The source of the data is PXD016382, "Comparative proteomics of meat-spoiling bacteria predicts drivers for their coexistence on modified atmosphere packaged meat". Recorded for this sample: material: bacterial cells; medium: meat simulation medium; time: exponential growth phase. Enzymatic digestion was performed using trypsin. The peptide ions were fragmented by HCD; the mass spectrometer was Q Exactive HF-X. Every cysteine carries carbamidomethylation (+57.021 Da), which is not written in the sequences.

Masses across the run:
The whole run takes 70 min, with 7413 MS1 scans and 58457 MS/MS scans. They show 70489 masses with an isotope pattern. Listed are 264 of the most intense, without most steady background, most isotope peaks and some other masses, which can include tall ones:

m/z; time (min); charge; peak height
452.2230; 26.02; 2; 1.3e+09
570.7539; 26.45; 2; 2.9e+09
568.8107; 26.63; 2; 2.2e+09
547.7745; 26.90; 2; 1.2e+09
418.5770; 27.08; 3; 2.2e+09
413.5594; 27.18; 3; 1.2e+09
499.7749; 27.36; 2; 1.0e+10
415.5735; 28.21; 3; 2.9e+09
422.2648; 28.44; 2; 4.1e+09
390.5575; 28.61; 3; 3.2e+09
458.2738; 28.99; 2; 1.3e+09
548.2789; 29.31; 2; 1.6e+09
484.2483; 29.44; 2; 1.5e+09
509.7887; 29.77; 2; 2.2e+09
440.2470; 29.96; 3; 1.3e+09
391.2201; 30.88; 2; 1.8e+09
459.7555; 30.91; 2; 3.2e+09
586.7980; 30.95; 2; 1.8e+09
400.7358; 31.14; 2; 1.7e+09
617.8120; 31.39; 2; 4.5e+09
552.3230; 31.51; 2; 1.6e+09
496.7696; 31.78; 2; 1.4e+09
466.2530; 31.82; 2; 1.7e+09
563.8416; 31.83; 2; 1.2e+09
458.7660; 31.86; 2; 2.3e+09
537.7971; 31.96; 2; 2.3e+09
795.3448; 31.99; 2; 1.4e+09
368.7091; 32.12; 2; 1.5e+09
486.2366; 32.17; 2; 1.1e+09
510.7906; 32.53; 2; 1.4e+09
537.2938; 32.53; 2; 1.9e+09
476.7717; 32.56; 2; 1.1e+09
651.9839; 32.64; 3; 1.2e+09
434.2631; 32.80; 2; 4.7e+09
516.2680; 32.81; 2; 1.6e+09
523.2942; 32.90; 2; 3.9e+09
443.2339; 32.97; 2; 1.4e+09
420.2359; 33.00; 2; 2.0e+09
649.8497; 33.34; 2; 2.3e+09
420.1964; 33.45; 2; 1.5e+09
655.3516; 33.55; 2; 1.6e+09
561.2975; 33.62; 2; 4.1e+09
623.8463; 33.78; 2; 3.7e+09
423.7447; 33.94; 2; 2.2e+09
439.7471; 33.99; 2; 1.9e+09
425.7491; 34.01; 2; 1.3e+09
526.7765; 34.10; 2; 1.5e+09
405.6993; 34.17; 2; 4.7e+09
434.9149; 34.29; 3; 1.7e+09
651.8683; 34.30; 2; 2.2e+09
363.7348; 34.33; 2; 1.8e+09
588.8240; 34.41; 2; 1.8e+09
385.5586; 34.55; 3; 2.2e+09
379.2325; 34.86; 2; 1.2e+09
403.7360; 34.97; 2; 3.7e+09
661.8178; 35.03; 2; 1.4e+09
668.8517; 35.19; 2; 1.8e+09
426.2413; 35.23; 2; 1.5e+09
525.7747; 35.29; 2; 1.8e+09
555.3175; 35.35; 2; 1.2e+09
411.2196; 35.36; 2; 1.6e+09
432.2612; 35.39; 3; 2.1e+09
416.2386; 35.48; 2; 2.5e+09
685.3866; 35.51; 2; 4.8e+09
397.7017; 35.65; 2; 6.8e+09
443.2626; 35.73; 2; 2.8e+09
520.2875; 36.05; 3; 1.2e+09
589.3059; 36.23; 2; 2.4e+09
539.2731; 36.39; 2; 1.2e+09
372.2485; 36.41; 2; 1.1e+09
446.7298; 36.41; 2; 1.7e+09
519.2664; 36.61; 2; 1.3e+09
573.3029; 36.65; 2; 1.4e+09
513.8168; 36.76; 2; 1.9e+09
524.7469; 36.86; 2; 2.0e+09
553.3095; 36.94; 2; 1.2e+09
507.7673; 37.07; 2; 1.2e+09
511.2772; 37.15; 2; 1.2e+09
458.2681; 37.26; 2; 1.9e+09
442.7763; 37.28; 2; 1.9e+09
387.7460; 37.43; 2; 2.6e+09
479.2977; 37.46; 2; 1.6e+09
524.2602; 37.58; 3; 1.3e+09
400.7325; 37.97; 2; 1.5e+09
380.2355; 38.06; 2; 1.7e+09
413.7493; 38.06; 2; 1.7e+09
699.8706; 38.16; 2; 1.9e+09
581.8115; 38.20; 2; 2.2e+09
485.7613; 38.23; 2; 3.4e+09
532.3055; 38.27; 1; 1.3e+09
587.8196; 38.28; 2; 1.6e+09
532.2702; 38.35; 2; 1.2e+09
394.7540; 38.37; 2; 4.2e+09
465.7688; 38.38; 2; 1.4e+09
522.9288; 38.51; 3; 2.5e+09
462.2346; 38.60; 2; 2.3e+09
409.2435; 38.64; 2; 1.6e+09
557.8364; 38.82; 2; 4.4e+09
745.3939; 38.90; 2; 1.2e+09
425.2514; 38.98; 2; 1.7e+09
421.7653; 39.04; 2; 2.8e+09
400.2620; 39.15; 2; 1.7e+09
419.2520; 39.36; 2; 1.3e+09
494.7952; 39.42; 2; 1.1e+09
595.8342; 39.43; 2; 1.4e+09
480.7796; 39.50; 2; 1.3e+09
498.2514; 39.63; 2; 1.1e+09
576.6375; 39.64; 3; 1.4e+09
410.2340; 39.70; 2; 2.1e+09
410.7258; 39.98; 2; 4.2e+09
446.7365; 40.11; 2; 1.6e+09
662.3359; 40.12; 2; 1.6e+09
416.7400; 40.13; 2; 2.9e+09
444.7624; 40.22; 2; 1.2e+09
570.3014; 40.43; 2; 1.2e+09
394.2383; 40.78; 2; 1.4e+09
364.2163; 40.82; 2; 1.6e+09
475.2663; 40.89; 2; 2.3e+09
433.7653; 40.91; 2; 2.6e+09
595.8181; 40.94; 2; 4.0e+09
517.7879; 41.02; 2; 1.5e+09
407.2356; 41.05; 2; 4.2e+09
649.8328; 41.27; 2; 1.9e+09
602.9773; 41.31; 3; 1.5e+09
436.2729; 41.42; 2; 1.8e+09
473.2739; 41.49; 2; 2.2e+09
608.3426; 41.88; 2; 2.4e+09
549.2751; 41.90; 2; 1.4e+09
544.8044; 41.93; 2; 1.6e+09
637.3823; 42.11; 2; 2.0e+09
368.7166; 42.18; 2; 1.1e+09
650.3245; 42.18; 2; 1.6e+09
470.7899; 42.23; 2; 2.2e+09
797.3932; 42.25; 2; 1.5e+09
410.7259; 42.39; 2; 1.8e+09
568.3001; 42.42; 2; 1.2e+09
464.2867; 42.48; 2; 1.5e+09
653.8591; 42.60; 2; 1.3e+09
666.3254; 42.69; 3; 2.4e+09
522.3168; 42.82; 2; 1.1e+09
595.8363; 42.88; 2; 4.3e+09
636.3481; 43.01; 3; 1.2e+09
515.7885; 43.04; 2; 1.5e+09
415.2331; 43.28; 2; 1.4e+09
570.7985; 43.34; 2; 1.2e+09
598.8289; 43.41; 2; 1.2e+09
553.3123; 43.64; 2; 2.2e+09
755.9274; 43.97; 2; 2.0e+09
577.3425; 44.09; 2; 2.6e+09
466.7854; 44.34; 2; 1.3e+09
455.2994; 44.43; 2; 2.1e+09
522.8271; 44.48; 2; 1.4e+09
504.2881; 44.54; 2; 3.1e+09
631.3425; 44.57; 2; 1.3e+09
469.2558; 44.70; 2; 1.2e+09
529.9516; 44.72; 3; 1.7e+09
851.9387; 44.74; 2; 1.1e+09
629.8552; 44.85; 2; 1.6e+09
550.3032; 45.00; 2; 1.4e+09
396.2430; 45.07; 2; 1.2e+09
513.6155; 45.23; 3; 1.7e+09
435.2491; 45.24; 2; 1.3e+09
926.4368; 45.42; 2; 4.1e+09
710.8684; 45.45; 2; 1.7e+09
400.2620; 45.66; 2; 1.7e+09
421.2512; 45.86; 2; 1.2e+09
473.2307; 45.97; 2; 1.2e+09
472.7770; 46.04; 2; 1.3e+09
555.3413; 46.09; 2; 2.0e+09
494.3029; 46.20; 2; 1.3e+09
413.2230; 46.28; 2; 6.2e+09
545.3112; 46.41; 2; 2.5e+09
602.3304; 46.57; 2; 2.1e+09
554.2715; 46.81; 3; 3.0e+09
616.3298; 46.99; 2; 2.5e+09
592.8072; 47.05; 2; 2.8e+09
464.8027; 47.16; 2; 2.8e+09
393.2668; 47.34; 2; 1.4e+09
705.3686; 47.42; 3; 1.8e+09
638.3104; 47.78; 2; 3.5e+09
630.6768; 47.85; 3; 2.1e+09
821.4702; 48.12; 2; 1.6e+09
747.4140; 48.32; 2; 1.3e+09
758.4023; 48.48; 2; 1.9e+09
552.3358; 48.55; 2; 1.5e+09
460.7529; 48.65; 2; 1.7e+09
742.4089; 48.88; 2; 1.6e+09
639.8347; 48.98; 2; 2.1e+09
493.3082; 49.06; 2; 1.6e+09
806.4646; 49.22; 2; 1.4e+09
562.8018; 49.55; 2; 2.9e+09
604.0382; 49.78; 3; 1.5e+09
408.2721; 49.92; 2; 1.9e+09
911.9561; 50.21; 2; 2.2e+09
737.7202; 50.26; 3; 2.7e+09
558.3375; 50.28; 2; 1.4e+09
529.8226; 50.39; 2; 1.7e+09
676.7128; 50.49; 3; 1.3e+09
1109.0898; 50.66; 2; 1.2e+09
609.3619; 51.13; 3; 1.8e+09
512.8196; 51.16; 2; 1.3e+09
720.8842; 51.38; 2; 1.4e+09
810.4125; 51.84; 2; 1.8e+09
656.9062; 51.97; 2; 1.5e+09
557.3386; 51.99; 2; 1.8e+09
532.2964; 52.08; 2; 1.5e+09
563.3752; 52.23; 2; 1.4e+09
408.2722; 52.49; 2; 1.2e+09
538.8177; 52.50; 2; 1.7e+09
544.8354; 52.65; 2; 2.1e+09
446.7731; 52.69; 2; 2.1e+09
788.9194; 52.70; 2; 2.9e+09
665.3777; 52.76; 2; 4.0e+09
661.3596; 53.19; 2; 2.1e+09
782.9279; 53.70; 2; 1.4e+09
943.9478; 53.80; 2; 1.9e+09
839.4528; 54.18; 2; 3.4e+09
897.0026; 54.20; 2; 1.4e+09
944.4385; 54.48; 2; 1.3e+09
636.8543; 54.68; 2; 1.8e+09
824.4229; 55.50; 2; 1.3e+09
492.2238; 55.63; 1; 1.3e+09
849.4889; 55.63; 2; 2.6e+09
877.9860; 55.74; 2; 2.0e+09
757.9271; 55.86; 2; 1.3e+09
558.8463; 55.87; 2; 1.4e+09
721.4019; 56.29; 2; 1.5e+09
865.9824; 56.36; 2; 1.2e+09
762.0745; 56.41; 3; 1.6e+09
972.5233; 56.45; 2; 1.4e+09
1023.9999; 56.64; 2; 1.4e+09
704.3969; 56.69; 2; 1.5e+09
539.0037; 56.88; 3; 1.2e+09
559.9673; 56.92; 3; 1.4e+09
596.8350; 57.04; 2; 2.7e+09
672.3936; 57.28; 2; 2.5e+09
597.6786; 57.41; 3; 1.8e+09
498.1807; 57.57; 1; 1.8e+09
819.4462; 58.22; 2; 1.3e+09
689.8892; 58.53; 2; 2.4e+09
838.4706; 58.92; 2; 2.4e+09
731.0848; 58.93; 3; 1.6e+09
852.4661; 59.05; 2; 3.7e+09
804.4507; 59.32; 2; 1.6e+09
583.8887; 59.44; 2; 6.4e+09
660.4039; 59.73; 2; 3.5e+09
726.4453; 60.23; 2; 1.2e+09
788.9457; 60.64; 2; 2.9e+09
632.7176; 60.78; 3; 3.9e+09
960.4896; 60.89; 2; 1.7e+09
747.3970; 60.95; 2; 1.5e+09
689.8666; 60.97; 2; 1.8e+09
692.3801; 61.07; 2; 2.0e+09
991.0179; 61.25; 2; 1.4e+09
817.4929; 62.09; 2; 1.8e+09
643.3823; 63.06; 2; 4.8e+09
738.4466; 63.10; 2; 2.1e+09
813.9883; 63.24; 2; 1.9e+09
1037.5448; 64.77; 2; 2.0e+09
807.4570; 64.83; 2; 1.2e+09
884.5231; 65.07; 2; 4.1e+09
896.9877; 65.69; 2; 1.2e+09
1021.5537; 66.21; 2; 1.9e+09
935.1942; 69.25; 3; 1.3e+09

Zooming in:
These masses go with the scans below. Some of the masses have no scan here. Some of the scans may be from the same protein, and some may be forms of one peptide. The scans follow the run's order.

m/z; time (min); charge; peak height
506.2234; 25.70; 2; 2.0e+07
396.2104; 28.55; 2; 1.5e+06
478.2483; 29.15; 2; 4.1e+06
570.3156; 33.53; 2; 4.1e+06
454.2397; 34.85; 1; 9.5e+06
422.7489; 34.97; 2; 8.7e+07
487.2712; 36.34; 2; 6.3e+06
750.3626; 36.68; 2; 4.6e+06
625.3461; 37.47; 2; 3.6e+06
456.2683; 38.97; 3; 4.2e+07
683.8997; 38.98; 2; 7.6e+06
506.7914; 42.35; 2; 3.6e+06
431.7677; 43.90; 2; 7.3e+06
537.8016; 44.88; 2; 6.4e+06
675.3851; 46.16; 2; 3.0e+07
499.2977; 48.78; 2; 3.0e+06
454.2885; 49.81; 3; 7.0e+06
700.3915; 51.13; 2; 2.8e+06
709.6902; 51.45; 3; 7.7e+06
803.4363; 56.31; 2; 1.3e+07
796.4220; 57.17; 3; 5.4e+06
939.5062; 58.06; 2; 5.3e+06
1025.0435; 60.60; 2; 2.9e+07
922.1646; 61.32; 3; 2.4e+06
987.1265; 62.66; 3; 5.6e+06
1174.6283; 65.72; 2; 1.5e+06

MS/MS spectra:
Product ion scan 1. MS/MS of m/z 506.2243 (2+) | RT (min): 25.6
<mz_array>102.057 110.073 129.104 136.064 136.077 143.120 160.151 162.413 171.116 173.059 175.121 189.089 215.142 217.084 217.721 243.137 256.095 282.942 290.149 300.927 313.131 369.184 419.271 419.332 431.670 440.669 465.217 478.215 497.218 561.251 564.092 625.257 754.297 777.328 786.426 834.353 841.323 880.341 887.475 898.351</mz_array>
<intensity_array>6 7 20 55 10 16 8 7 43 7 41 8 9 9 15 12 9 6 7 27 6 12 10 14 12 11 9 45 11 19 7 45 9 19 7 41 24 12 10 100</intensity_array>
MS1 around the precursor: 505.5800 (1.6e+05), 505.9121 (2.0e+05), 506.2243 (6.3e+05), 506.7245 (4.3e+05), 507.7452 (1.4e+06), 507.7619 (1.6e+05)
Proposed peptide: IGSEM(+15.99)GMDR
Match confidence: 98%
From: Uridylate kinase (pyrH, A0A1D2LKR8)
What each peak is: 102.057 Imm-E | 143.120 a2+ | 171.116 b2+ | 175.121 y1+ | 189.089 internal SE-CO | 217.084 internal SE | 290.149 y2+ | 313.131 y5++ | 369.184 b4-H2O+ | 440.669 y8-H2O++ | 478.215 y4+ | 497.218 parent-H2O++ | 561.251 y5-CH4SO+ | 625.257 y5+ | 754.297 y6+ | 777.328 y7-CH4SO+ | 834.353 y8-CH4SO+ | 841.323 y7+ | 880.341 y8-H2O+ | 898.351 y8+

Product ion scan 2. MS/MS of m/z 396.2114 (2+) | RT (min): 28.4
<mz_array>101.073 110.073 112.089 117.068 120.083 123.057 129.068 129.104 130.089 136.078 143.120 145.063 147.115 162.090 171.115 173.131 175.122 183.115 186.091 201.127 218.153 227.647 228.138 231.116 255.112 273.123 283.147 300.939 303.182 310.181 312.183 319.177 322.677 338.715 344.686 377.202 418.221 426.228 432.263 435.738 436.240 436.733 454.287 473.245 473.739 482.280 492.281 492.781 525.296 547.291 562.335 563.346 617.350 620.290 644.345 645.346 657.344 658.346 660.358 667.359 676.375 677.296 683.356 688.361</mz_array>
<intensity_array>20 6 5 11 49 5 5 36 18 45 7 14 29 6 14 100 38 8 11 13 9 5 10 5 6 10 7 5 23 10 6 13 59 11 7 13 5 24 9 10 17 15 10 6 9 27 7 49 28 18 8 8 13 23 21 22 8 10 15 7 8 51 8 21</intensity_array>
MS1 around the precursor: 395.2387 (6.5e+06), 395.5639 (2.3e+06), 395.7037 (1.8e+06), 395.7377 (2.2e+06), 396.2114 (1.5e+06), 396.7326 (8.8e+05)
Proposed peptide: no confident match

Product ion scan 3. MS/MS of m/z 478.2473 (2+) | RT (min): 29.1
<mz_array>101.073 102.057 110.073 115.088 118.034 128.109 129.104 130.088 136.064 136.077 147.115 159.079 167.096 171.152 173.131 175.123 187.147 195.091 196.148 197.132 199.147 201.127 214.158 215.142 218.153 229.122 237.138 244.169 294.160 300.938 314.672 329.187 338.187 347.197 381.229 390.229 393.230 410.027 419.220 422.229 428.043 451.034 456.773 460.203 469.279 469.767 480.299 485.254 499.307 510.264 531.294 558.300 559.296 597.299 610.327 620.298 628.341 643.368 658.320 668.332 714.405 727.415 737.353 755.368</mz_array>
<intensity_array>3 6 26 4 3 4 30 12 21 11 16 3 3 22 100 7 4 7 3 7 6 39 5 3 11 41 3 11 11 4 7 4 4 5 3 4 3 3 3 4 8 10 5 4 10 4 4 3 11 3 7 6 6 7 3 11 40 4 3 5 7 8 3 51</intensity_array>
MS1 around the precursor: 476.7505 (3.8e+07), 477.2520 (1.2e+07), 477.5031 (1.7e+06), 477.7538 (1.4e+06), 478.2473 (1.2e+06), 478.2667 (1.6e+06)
Proposed peptide: SISASYEAK
Match confidence: 99%
From: ATP-dependent Clp protease proteolytic subunit (CNY62_02470, A0A1D2L6Y7)
What each peak is: 102.057 Imm-E | 129.104 y1-H2O+ | 130.088 y1-NH3+ | 136.077 Imm-Y | 147.115 y1+ | 173.131 a2+ | 201.127 b2+ | 218.153 y2+ | 329.187 y3-H2O+ | 347.197 y3+ | 510.264 y4+ | 597.299 y5+ | 668.332 y6+ | 737.353 y7-H2O+ | 755.368 y7+

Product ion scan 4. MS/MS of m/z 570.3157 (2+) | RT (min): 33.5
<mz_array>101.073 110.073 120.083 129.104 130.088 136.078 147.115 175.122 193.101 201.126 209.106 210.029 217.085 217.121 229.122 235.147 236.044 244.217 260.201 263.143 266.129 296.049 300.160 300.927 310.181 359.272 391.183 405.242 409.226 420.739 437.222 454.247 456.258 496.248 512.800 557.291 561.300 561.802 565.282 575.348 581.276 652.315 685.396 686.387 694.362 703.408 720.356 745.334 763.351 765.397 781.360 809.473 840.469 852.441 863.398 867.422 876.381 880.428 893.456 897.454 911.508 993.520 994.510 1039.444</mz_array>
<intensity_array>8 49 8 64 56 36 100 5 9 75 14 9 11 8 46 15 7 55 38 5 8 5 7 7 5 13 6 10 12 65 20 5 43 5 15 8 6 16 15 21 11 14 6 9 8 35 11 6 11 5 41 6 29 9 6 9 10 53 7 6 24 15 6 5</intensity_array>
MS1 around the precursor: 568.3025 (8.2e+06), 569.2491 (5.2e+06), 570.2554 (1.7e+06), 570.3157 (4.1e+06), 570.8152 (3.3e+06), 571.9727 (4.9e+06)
Proposed peptide: DLAHQSEVIK
Match confidence: 99%
From: ATP-dependent Clp protease proteolytic subunit (CNY62_02470, A0A1D2L6Y7)
What each peak is: 101.073 Imm-Q | 110.073 Imm-H | 129.104 y1-H2O+ | 130.088 y1-NH3+ | 147.115 y1+ | 201.126 a2+ | 209.106 internal AH | 217.085 internal SE | 229.122 b2+ | 260.201 y2+ | 266.129 internal HQ | 300.160 b3+ | 359.272 y3+ | 391.183 b7++ | 409.226 a4+ | 420.739 y7++ | 437.222 b4+ | 456.258 y8++ | 512.800 y9++ | 561.802 parent-NH3++ | 565.282 b5+ | 575.348 y5+ | 652.315 b6+ | 685.396 y6-H2O+ | 686.387 y6-NH3+ | 703.408 y6+ | 763.351 b7-H2O+ | 781.360 b7+ | 840.469 y7+ | 863.398 b8-NH3+ | 880.428 b8+ | 911.508 y8+ | 993.520 b9+

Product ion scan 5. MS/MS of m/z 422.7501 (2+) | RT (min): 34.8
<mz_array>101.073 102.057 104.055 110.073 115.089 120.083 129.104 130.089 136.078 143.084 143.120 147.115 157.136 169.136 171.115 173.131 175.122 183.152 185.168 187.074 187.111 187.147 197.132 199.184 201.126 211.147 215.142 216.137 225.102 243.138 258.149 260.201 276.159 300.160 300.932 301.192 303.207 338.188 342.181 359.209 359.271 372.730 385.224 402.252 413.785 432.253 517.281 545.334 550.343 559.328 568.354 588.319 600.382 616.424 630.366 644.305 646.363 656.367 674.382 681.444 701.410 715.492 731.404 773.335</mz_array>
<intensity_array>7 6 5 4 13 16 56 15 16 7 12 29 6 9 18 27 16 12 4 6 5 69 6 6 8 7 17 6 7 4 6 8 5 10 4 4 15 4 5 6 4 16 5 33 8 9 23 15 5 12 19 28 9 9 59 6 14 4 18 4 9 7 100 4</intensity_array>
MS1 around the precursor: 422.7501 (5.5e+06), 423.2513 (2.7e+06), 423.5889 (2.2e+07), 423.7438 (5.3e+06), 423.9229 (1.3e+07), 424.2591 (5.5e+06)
Proposed peptide: IGEIEGVK
Match confidence: 99%
From: 2-amino-4-hydroxy-6-hydroxymethyldihydropteridine diphosphokinase (folK, A0A2X0QMZ7)
What each peak is: 102.057 Imm-E | 129.104 y1-H2O+ | 130.089 y1-NH3+ | 143.120 a2+ | 147.115 y1+ | 171.115 b2+ | 300.160 b3+ | 303.207 y3+ | 432.253 y4+ | 545.334 y5+ | 656.367 y6-H2O+ | 674.382 y6+ | 731.404 y7+
Another precursor seems to contribute: AASKPIIADGGIR (3+, m/z 423.59): 143.084 b2+ | 175.122 y1+ | 402.252 y4+ | 517.281 y5+ | 568.354 b6+ | 588.319 y6+ | 681.444 b7+

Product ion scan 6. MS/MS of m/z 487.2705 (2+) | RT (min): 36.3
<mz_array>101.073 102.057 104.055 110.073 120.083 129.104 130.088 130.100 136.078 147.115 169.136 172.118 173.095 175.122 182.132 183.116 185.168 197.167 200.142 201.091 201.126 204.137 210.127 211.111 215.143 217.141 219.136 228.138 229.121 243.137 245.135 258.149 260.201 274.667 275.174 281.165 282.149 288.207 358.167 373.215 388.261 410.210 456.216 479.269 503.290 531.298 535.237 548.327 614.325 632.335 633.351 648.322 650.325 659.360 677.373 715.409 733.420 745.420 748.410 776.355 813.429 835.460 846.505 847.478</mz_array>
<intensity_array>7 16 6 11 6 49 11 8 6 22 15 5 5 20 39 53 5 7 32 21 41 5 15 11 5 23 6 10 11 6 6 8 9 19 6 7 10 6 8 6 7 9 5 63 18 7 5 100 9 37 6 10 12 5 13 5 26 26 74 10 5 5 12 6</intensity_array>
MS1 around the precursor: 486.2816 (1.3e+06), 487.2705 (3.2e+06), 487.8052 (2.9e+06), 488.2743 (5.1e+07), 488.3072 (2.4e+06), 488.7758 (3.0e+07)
Proposed peptide: EVIEDLQK
Match confidence: 99%
From: Regulatory protein RecX (recX, A0A1D2LFK7)
What each peak is: 101.073 Imm-Q | 102.057 a1+ | 129.104 y1-H2O+ | 130.088 y1-NH3+ | 147.115 y1+ | 201.126 a2+ | 211.111 b2-H2O+ | 229.121 b2+ | 258.149 y2-NH3+ | 275.174 y2+ | 358.167 internal IED | 373.215 y6++ | 388.261 y3+ | 503.290 y4+ | 614.325 y5-H2O+ | 632.335 y5+ | 745.420 y6+

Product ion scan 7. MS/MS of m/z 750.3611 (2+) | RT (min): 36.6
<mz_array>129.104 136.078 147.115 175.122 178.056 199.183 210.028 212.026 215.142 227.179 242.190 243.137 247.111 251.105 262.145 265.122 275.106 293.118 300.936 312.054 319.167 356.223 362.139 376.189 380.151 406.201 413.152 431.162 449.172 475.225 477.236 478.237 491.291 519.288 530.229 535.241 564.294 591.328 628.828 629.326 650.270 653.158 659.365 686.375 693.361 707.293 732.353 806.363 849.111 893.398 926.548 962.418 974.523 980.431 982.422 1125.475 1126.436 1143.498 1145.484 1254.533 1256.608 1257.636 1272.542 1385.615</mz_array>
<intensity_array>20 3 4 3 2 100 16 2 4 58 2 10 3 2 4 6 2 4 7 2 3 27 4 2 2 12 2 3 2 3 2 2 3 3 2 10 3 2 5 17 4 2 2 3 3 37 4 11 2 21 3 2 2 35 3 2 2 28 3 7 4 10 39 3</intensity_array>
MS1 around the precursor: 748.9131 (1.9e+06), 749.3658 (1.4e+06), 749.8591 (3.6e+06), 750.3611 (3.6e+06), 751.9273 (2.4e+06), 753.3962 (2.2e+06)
Proposed peptide: unidentified

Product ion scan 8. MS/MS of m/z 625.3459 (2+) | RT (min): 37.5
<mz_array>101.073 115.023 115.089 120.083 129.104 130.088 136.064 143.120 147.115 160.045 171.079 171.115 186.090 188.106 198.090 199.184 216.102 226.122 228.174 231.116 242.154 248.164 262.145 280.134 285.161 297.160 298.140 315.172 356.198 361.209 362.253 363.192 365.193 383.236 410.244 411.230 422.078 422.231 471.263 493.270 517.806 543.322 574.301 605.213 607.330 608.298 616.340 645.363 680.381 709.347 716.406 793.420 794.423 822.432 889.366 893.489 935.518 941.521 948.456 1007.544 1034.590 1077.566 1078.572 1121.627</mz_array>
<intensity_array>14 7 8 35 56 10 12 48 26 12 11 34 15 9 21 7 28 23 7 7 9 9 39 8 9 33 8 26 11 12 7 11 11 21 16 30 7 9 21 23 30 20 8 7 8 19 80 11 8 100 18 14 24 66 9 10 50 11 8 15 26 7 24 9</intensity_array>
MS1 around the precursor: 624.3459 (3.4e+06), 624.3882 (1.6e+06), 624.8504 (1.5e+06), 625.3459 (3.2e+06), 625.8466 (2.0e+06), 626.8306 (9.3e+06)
Proposed peptide: QSVLITDASSTK
Match confidence: 99%
From: Prephenate dehydrogenase (CNY62_09865, A0A1D2LAR4)
What each peak is: 101.073 a1+ | 129.104 y1-H2O+ | 130.088 y1-NH3+ | 147.115 y1+ | 188.106 a2+ | 198.090 b2-H2O+ | 216.102 b2+ | 248.164 y2+ | 297.160 b3-H2O+ | 315.172 b3+ | 410.244 b4-H2O+ | 411.230 b4-NH3+ | 422.231 y4+ | 493.270 y5+ | 608.298 y6+ | 616.340 parent-H2O++ | 709.347 y7+ | 822.432 y8+ | 935.518 y9+ | 1034.590 y10+ | 1121.627 y11+

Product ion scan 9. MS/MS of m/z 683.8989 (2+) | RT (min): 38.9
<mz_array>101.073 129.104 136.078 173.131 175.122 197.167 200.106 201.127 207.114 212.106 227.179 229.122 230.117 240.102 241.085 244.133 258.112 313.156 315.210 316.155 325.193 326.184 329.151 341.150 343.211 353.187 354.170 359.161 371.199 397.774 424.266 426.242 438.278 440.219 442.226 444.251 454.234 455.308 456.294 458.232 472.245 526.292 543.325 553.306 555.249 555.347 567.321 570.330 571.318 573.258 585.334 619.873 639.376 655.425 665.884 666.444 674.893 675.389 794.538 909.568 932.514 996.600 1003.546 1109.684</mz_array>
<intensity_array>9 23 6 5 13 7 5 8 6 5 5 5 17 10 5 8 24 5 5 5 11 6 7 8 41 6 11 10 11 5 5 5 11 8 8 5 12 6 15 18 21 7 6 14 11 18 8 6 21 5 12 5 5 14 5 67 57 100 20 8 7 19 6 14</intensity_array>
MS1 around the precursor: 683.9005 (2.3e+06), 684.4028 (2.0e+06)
Proposed peptide: QELSDKPLLPAR
Match confidence: 99%
From: Quinol oxidase subunit 2 (qoxA, A0A1D2L6J8)
What each peak is: 101.073 a1+ | 173.131 internal LS-CO | 175.122 y1+ | 201.127 internal LS | 227.179 internal LL | 230.117 a2+ | 240.102 b2-H2O+ | 241.085 b2-NH3+ | 244.133 internal DK | 258.112 b2+ | 316.155 internal LSD | 326.184 y3-NH3+ | 343.211 y3+ | 353.187 b3-H2O+ | 354.170 b3-NH3+ | 371.199 b3+ | 397.774 y7++ | 440.219 b4-H2O+ | 444.251 internal LSDK | 458.232 b4+ | 555.249 b5-H2O+ | 555.347 y10++ | 573.258 b5+ | 619.873 y11++ | 666.444 y6+ | 674.893 parent-H2O++ | 675.389 parent-NH3++ | 794.538 y7+ | 909.568 y8+ | 996.600 y9+ | 1109.684 y10+

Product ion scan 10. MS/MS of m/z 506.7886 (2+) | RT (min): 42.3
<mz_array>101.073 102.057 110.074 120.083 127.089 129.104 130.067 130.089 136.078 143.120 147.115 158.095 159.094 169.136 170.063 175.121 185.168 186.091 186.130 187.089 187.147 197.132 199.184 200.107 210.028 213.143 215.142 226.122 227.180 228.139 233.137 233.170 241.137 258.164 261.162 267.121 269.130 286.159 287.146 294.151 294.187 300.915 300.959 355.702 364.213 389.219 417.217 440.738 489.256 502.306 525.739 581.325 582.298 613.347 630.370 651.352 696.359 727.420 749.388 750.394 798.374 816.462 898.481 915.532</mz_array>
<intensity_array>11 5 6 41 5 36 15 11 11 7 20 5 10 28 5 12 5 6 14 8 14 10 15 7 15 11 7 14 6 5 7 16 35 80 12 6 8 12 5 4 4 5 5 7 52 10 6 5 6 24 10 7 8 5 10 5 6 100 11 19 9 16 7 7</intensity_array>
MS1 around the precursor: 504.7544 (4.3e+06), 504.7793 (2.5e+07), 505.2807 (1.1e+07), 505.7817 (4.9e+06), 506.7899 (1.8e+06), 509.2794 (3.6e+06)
Proposed peptide: WVPQLGGQK
Match confidence: 98%
From: Quinol oxidase subunit 2 (qoxA, A0A1D2L6J8)
What each peak is: 101.073 Imm-Q | 129.104 y1-H2O+ | 130.089 y1-NH3+ | 147.115 y1+ | 159.094 Imm-W | 228.139 internal LGG | 258.164 a2+ | 286.159 b2+ | 355.702 y7-NH3++ | 364.213 y7++ | 389.219 y4+ | 502.306 y5+ | 630.370 y6+ | 727.420 y7+

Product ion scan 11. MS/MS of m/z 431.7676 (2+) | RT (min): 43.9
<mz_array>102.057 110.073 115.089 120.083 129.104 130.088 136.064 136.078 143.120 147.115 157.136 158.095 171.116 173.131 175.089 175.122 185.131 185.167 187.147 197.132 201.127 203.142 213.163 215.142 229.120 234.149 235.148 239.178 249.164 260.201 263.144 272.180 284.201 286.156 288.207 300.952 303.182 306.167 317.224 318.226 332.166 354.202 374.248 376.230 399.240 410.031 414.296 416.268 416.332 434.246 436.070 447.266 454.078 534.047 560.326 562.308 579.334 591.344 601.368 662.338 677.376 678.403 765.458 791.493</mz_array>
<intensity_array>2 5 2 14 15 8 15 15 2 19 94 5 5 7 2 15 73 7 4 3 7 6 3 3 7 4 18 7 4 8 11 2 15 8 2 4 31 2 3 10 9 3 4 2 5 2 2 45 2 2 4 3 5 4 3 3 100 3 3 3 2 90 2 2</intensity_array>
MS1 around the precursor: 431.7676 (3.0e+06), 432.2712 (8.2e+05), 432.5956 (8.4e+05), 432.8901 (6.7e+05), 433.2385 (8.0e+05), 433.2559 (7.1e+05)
Proposed peptide: ALVYLGAR
Match confidence: 85%
From: Regulatory protein RecX (recX, A0A1D2LFK7)
What each peak is: 136.078 Imm-Y | 143.120 internal LG-CO | 157.136 a2+ | 158.095 y1-NH3+ | 171.116 internal LG | 175.122 y1+ | 185.131 b2+ | 185.167 internal LV-CO | 213.163 internal LV | 235.148 internal VY-CO | 263.144 internal VY | 284.201 b3+ | 286.156 y3-NH3+ | 303.182 y3+ | 376.230 internal LVY | 399.240 y4-NH3+ | 416.268 y4+ | 447.266 b4+ | 562.308 y5-NH3+ | 579.334 y5+ | 678.403 y6+ | 791.493 y7+

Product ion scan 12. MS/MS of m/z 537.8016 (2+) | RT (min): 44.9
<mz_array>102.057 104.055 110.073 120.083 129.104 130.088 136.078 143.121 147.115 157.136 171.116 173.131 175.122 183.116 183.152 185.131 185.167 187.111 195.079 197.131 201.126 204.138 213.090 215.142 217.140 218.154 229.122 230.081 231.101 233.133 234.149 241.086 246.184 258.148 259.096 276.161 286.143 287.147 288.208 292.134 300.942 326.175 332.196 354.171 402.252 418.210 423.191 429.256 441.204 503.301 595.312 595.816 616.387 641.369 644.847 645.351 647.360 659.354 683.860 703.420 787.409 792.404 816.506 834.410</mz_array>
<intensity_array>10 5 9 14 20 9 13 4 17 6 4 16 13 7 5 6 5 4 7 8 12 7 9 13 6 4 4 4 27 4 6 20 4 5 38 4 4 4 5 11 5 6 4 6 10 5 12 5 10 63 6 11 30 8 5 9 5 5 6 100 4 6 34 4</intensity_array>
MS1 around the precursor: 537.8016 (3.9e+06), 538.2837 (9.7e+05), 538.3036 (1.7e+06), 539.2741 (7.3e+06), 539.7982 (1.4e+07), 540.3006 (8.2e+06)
Proposed peptide: EEISITNIR
Match confidence: 99%
From: Prephenate dehydrogenase (CNY62_09865, A0A1D2LAR4)
What each peak is: 102.057 a1+ | 173.131 internal IS-CO | 175.122 y1+ | 183.116 internal IS-H2O | 197.131 internal IT-H2O | 201.126 internal IS | 215.142 internal IT | 231.101 a2+ | 241.086 b2-H2O+ | 259.096 b2+ | 288.208 y2+ | 354.171 b3-H2O+ | 402.252 y3+ | 441.204 b4-H2O+ | 503.301 y4+ | 616.387 y5+ | 703.420 y6+ | 816.506 y7+

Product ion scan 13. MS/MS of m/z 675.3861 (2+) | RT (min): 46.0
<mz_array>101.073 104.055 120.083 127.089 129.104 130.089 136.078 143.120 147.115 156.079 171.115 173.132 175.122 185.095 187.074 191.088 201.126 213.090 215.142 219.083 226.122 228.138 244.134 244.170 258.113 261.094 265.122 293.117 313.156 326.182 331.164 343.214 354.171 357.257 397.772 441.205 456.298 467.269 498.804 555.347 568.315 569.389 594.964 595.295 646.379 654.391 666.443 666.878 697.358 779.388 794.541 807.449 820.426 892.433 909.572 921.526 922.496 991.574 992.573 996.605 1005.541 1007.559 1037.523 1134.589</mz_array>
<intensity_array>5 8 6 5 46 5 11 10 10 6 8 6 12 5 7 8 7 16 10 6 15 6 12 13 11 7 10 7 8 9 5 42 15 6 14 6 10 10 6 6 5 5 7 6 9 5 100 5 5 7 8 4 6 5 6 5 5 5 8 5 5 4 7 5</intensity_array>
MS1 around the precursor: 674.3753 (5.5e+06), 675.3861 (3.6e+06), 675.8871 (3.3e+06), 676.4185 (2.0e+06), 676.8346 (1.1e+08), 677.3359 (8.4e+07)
Relative to scan 9, the neutral mass is about 17.03 Da lighter. Recurring here: that scan's y1+, y3+, y6+, y7+, y7++, y8+, y9+ and y10++. Moved by the same mass: that scan's b3+ to 354.171, b4+ to 441.205.
Proposed peptide: (-17.03)-QELSDKPLLPAR
Match confidence: 99%
From: Quinol oxidase subunit 2 (qoxA, A0A1D2L6J8)
What each peak is: 101.073 Imm-Q | 175.122 y1+ | 213.090 a2+ | 313.156 internal SDK-H2O | 331.164 internal SDK | 343.214 y3+ | 354.171 b3+ | 397.772 y7++ | 441.205 b4+ | 456.298 y4+ | 498.804 y9++ | 555.347 y10++ | 569.389 y5+ | 666.443 y6+ | 666.878 parent-NH3++ | 794.541 y7+ | 909.572 y8+ | 996.605 y9+ | 1007.559 b9+

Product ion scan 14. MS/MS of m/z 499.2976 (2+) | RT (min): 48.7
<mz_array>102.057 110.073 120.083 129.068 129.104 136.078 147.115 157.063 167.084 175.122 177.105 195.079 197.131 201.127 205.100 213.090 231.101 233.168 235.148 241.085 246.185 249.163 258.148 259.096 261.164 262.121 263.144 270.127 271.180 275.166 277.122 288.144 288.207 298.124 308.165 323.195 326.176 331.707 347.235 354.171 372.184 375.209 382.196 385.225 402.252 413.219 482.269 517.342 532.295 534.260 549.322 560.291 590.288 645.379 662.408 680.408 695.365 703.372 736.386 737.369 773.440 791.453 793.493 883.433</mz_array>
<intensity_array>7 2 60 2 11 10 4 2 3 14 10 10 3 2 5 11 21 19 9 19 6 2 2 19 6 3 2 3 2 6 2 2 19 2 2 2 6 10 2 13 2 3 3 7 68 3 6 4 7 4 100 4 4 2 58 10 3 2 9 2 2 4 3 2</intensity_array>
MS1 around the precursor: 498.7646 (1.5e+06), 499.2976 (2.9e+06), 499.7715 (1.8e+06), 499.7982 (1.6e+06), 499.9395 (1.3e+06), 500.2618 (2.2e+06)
Proposed peptide: GFIYAVTVK
Match confidence: 99%
From: Tryptophan synthase alpha chain (trpA, A0A1D2LZE9)
What each peak is: 120.083 Imm-F | 129.104 y1-H2O+ | 136.078 Imm-Y | 147.115 y1+ | 177.105 a2+ | 205.100 b2+ | 246.185 y2+ | 347.235 y3+ | 517.342 y5+ | 680.408 y6+ | 793.493 y7+

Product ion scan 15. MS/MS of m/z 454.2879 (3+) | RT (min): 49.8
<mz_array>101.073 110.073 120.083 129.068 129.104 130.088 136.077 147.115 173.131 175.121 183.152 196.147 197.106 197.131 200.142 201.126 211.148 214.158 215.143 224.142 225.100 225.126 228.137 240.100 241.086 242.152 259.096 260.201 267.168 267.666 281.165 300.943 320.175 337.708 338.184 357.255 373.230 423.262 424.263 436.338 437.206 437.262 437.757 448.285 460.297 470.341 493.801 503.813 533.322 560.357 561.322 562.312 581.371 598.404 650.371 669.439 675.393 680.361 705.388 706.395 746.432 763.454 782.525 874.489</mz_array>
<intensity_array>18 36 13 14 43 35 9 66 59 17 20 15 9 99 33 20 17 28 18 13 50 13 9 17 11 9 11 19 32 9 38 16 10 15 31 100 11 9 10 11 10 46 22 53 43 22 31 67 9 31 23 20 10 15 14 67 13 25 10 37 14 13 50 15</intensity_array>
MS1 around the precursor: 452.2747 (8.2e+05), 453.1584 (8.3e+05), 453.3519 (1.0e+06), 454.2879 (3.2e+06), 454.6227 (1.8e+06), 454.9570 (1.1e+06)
Proposed peptide: QLISHLAQLPLK
Match confidence: 99%
From: Prephenate dehydrogenase (CNY62_09865, A0A1D2LAR4)
What each peak is: 101.073 a1+ | 110.073 Imm-H | 129.104 y1-H2O+ | 130.088 y1-NH3+ | 147.115 y1+ | 173.131 internal IS-CO | 183.152 internal LP-CO | 197.106 internal SH-CO | 201.126 internal IS | 211.148 internal LP | 214.158 a2+ | 224.142 b2-H2O+ | 225.100 internal SH | 225.126 b2-NH3+ | 242.152 b2+ | 260.201 y2+ | 281.165 b5-H2O++ | 337.708 b6-H2O++ | 357.255 y3+ | 373.230 b7-H2O++ | 424.263 b4-H2O+ | 448.285 parent-H2O+++ | 460.297 y8++ | 470.341 y4+ | 493.801 b9-H2O++ | 503.813 y9++ | 560.357 y10++ | 561.322 b5-H2O+ | 562.312 b5-NH3+ | 581.371 y5-NH3+ | 598.404 y5+ | 669.439 y6+ | 675.393 b6-NH3+ | 746.432 b7-NH3+ | 763.454 b7+ | 782.525 y7+ | 874.489 b8-NH3+

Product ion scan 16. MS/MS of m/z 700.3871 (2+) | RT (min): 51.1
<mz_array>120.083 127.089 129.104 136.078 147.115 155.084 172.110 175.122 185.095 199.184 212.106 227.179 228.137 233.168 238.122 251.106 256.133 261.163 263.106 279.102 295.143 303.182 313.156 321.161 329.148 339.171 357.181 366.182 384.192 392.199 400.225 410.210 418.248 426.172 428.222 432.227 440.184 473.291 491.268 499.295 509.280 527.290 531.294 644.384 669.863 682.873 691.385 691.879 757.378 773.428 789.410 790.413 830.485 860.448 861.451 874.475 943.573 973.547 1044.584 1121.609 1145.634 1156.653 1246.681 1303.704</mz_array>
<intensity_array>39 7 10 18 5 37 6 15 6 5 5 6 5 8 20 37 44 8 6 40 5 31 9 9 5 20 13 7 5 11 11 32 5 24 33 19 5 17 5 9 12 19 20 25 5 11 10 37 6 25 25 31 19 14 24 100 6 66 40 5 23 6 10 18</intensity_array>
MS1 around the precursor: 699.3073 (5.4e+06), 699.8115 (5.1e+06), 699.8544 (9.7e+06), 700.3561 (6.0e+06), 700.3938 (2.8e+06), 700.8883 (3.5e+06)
Proposed peptide: QAEQIGELIAATR
Match confidence: 90%
From: Tryptophan synthase alpha chain (trpA, A0A1D2LZE9)
What each peak is: 172.110 a2+ | 175.122 y1+ | 329.148 b3+ | 418.248 y4+ | 440.184 b4-NH3+ | 691.385 parent-H2O++ | 691.879 parent-NH3++ | 830.485 y8+ | 943.573 y9+

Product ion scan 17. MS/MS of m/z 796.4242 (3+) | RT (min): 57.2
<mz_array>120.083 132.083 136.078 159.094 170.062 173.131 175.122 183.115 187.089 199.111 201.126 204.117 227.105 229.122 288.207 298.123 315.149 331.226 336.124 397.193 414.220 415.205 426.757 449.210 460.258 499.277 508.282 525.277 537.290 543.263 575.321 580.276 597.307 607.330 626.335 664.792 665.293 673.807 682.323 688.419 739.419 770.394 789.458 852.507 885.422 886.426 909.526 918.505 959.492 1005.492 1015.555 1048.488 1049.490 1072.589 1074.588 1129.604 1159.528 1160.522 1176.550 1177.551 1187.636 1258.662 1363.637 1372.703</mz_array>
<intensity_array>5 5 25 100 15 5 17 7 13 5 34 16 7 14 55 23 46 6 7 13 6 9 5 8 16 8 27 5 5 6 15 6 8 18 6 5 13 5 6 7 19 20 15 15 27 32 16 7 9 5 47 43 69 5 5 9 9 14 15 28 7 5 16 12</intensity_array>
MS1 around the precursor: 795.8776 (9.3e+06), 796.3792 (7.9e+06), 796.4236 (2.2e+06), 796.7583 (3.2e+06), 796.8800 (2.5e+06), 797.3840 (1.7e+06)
Proposed peptide: GRPDVTILGYDANPETLSEALR
Match confidence: 99%
From: Prephenate dehydrogenase (CNY62_09865, A0A1D2LAR4)
What each peak is: 136.078 Imm-Y | 175.122 y1+ | 288.207 y2+ | 336.124 internal GYD | 426.757 b8++ | 449.210 internal LGYD | 499.277 y9-H2O++ | 508.282 y9++ | 575.321 y5+ | 626.335 b6+ | 739.419 b7+ | 789.458 y7+ | 852.507 b8+ | 909.526 b9+ | 918.505 y8+ | 1015.555 y9+ | 1072.589 b10+ | 1129.604 y10+ | 1258.662 b12+ | 1372.703 b13+
Another precursor seems to contribute: EVWQYDYFGDLR (2+, m/z 795.88): 229.122 b2+ | 415.205 b3+ | 460.258 y4+ | 543.263 b4+ | 607.330 y5+ | 770.394 y6+ | 885.422 y7+ | 1048.488 y8+ | 1176.550 y9+

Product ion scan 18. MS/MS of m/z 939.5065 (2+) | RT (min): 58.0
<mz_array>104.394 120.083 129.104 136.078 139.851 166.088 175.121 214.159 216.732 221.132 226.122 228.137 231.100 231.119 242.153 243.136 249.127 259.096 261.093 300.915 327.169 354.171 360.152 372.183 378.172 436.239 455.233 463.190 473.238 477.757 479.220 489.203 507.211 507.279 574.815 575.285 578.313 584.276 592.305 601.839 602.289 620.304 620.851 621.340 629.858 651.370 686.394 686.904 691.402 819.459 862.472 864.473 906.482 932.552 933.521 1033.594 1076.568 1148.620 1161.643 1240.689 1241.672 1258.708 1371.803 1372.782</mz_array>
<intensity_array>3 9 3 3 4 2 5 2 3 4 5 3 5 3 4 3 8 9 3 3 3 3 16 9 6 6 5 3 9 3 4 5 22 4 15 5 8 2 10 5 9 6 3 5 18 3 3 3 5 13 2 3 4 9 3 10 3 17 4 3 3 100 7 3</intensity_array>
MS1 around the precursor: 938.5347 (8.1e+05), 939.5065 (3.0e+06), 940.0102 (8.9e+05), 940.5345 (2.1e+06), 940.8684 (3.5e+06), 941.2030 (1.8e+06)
Proposed peptide: FTEELPQTIQLAAGGFR
Match confidence: 99%
From: Prephenate dehydrogenase (CNY62_09865, A0A1D2LAR4)
What each peak is: 120.083 Imm-F | 175.121 y1+ | 214.159 internal IQ-CO | 221.132 a2+ | 226.122 internal PQ | 231.100 internal TE | 231.119 b2-H2O+ | 242.153 internal IQ | 243.136 internal EL | 249.127 b2+ | 259.096 internal EE | 327.169 internal PQT | 354.171 internal EEL-H2O | 372.183 internal EEL | 378.172 b3+ | 436.239 y4+ | 479.220 a4+ | 489.203 b4-H2O+ | 507.211 b4+ | 507.279 y5+ | 578.313 y6+ | 592.305 a5+ | 602.289 b5-H2O+ | 620.304 b5+ | 620.851 y12-H2O++ | 621.340 y12-NH3++ | 629.858 y12++ | 686.394 y13++ | 691.402 y7+ | 819.459 y8+ | 932.552 y9+ | 1033.594 y10+ | 1161.643 y11+ | 1240.689 y12-H2O+ | 1241.672 y12-NH3+ | 1258.708 y12+ | 1371.803 y13+

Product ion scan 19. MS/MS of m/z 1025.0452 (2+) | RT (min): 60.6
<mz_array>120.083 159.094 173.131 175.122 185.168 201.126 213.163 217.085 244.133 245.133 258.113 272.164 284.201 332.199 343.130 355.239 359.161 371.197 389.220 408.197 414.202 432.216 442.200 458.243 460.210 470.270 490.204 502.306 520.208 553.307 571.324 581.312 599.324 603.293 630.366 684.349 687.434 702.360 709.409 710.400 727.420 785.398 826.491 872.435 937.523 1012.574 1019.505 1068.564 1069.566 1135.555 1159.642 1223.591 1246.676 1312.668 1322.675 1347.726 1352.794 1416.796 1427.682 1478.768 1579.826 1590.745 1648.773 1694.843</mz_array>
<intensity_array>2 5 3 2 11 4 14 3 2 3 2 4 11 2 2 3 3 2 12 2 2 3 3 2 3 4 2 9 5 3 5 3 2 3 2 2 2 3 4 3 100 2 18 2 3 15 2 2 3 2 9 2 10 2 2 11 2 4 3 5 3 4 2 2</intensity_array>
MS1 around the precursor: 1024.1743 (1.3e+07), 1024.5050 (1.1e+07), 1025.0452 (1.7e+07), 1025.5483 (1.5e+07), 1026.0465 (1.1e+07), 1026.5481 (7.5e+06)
Against scan 10, this peptide measures about 1036.51 Da heavier. The peaks in common include that scan's y4+, y5+, y6+ and y7+. Moved by the same mass: that scan's b2+ to 1322.675 (b12+ here).
Proposed peptide: LVAADTMTSFWVPQLGGQK
Match confidence: 99%
From: Quinol oxidase subunit 2 (qoxA, A0A1D2L6J8)
What each peak is: 120.083 Imm-F | 159.094 Imm-W | 185.168 a2+ | 213.163 b2+ | 217.085 internal DT | 258.113 internal AAD | 284.201 b3+ | 332.199 y3+ | 355.239 b4+ | 359.161 internal AADT | 389.220 y4+ | 470.270 b5+ | 502.306 y5+ | 553.307 b6-H2O+ | 581.312 internal PQLGGQ | 630.366 y6+ | 684.349 b7-H2O+ | 702.360 b7+ | 710.400 y7-NH3+ | 727.420 y7+ | 785.398 b8-H2O+ | 826.491 y8+ | 872.435 b9-H2O+ | 1012.574 y9+ | 1019.505 b10-H2O+ | 1159.642 y10+ | 1223.591 b11+ | 1246.676 y11+ | 1322.675 b12+ | 1347.726 y12+ | 1478.768 y13+ | 1579.826 y14+ | 1694.843 y15+

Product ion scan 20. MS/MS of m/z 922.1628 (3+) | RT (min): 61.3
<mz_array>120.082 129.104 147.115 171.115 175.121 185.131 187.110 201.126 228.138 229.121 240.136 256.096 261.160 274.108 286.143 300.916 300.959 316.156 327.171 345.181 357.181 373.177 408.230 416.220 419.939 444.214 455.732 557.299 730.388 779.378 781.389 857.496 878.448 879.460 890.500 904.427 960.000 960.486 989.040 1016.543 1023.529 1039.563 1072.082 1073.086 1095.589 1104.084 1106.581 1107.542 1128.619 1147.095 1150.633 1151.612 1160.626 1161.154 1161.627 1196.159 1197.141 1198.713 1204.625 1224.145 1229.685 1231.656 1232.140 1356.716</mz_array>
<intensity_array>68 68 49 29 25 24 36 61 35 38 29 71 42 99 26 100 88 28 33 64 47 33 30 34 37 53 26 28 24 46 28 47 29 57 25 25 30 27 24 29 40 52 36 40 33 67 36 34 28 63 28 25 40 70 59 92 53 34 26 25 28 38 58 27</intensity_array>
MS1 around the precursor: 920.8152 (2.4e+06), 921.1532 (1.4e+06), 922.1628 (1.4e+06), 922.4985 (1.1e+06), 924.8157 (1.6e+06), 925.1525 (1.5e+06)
Proposed peptide: none found

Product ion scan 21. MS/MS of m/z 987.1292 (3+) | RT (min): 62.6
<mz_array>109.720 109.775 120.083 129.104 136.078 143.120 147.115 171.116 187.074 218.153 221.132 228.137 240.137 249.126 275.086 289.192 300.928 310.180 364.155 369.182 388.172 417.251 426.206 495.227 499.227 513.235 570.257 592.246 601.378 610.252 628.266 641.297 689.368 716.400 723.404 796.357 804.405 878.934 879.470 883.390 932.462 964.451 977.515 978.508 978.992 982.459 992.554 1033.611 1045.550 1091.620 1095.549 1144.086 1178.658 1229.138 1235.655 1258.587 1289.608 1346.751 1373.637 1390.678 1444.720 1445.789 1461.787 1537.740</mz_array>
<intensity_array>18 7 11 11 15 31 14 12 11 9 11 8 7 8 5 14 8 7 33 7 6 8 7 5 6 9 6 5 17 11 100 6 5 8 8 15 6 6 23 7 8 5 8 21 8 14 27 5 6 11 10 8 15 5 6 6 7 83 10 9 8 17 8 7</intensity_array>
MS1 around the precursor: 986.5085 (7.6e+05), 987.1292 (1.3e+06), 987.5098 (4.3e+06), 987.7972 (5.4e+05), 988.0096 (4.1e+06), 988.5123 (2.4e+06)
Proposed peptide: GIGENDTEEALEYFTDELQDEHLYK with an M+1 precursor
Match confidence: 85%
From: Regulatory protein RecX (recX, A0A1D2LFK7)
What each peak is: 120.083 Imm-F | 129.104 y1-H2O+ | 136.078 Imm-Y | 143.120 a2+ | 147.115 y1+ | 171.116 b2+ | 228.137 b3+ | 310.180 y2+ | 689.368 y5+ | 804.405 y6+ | 932.462 y7+ | 1045.550 y8+ | 1289.608 y10+ | 1373.637 y11-NH3+ | 1390.678 y11+ | 1537.740 y12+

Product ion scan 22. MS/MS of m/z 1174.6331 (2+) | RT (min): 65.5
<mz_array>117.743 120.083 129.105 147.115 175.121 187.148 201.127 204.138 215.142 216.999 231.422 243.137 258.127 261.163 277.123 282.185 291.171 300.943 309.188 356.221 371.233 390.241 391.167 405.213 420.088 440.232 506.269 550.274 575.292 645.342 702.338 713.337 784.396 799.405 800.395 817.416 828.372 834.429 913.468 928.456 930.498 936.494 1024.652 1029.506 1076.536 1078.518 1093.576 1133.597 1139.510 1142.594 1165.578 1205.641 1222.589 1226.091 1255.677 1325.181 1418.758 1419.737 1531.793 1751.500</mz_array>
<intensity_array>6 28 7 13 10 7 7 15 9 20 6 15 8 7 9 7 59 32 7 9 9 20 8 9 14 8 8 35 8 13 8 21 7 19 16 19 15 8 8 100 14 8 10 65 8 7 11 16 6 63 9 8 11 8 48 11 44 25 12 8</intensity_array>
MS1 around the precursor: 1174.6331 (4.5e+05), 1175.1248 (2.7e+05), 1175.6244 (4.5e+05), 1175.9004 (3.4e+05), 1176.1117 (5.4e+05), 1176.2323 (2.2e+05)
Proposed peptide: EILFENALYILTPADEQAAAR
Match confidence: 99%
From: Prephenate dehydrogenase (CNY62_09865, A0A1D2LAR4)
What each peak is: 120.083 Imm-F | 175.121 y1+ | 215.142 a2+ | 243.137 b2+ | 261.163 internal LF | 277.123 internal FE | 356.221 b3+ | 390.241 internal LYI | 391.167 internal FEN | 645.342 y6+ | 799.405 b7-H2O+ | 800.395 b7-NH3+ | 817.416 b7+ | 913.468 b8-NH3+ | 928.456 y9+ | 930.498 b8+ | 1029.506 y10+ | 1076.536 b9-NH3+ | 1093.576 b9+ | 1142.594 y11+ | 1255.677 y12+ | 1418.758 y13+

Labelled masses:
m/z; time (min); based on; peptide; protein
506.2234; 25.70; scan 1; IGSEM(+15.99)GMDR; pyrH
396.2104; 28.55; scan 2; no label; -
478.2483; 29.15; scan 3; SISASYEAK; ATP-dependent Clp protease proteolytic subunit (A0A1D2L6Y7)
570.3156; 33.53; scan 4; DLAHQSEVIK; ATP-dependent Clp protease proteolytic subunit (A0A1D2L6Y7)
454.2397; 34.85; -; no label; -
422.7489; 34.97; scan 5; IGEIEGVK; folK
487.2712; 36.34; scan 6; EVIEDLQK; recX
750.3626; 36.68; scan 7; no label; -
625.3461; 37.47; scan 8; QSVLITDASSTK; Prephenate dehydrogenase (A0A1D2LAR4)
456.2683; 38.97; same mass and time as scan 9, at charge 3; QELSDKPLLPAR; qoxA
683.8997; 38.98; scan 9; QELSDKPLLPAR; qoxA
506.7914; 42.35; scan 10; WVPQLGGQK; qoxA
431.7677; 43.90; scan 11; ALVYLGAR; recX
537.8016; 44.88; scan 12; EEISITNIR; Prephenate dehydrogenase (A0A1D2LAR4)
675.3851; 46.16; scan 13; (-17.03)-QELSDKPLLPAR; qoxA
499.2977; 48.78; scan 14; GFIYAVTVK; trpA
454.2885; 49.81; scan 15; QLISHLAQLPLK; Prephenate dehydrogenase (A0A1D2LAR4)
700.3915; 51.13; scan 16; QAEQIGELIAATR; trpA
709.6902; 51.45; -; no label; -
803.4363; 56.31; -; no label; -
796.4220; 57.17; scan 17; GRPDVTILGYDANPETLSEALR; Prephenate dehydrogenase (A0A1D2LAR4)
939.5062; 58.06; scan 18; FTEELPQTIQLAAGGFR; Prephenate dehydrogenase (A0A1D2LAR4)
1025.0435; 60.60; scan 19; LVAADTMTSFWVPQLGGQK; qoxA
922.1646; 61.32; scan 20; no label; -
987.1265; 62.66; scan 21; GIGENDTEEALEYFTDELQDEHLYK with an M+1 precursor; recX
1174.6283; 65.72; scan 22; EILFENALYILTPADEQAAAR; Prephenate dehydrogenase (A0A1D2LAR4)

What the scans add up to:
- Scans 3 and 4: 2 peptides of ATP-dependent Clp protease proteolytic subunit (CNY62_02470, A0A1D2L6Y7). These scans cover residues 115-124 and 129-137 of its 253 residues.
- Scans 6, 11 and 21: 3 peptides of Regulatory protein RecX (recX, A0A1D2LFK7). These scans cover residues 74-81, 87-94 and 147-171 of its 272 residues.
- Scans 8, 12, 15, 17, 18 and 22: 6 peptides of Prephenate dehydrogenase (CNY62_09865, A0A1D2LAR4). These scans cover residues 24-45, 77-100, 136-156, 204-220 and 319-327 of its 368 residues.
- Scans 9, 10, 13 and 19: 3 peptides of Quinol oxidase subunit 2 (qoxA, A0A1D2L6J8). These scans cover residues 164-182 and 299-310 of its 336 residues.
- Scans 14 and 16: 2 peptides of Tryptophan synthase alpha chain (trpA, A0A1D2LZE9). These scans cover residues 162-170 and 234-246 of its 247 residues.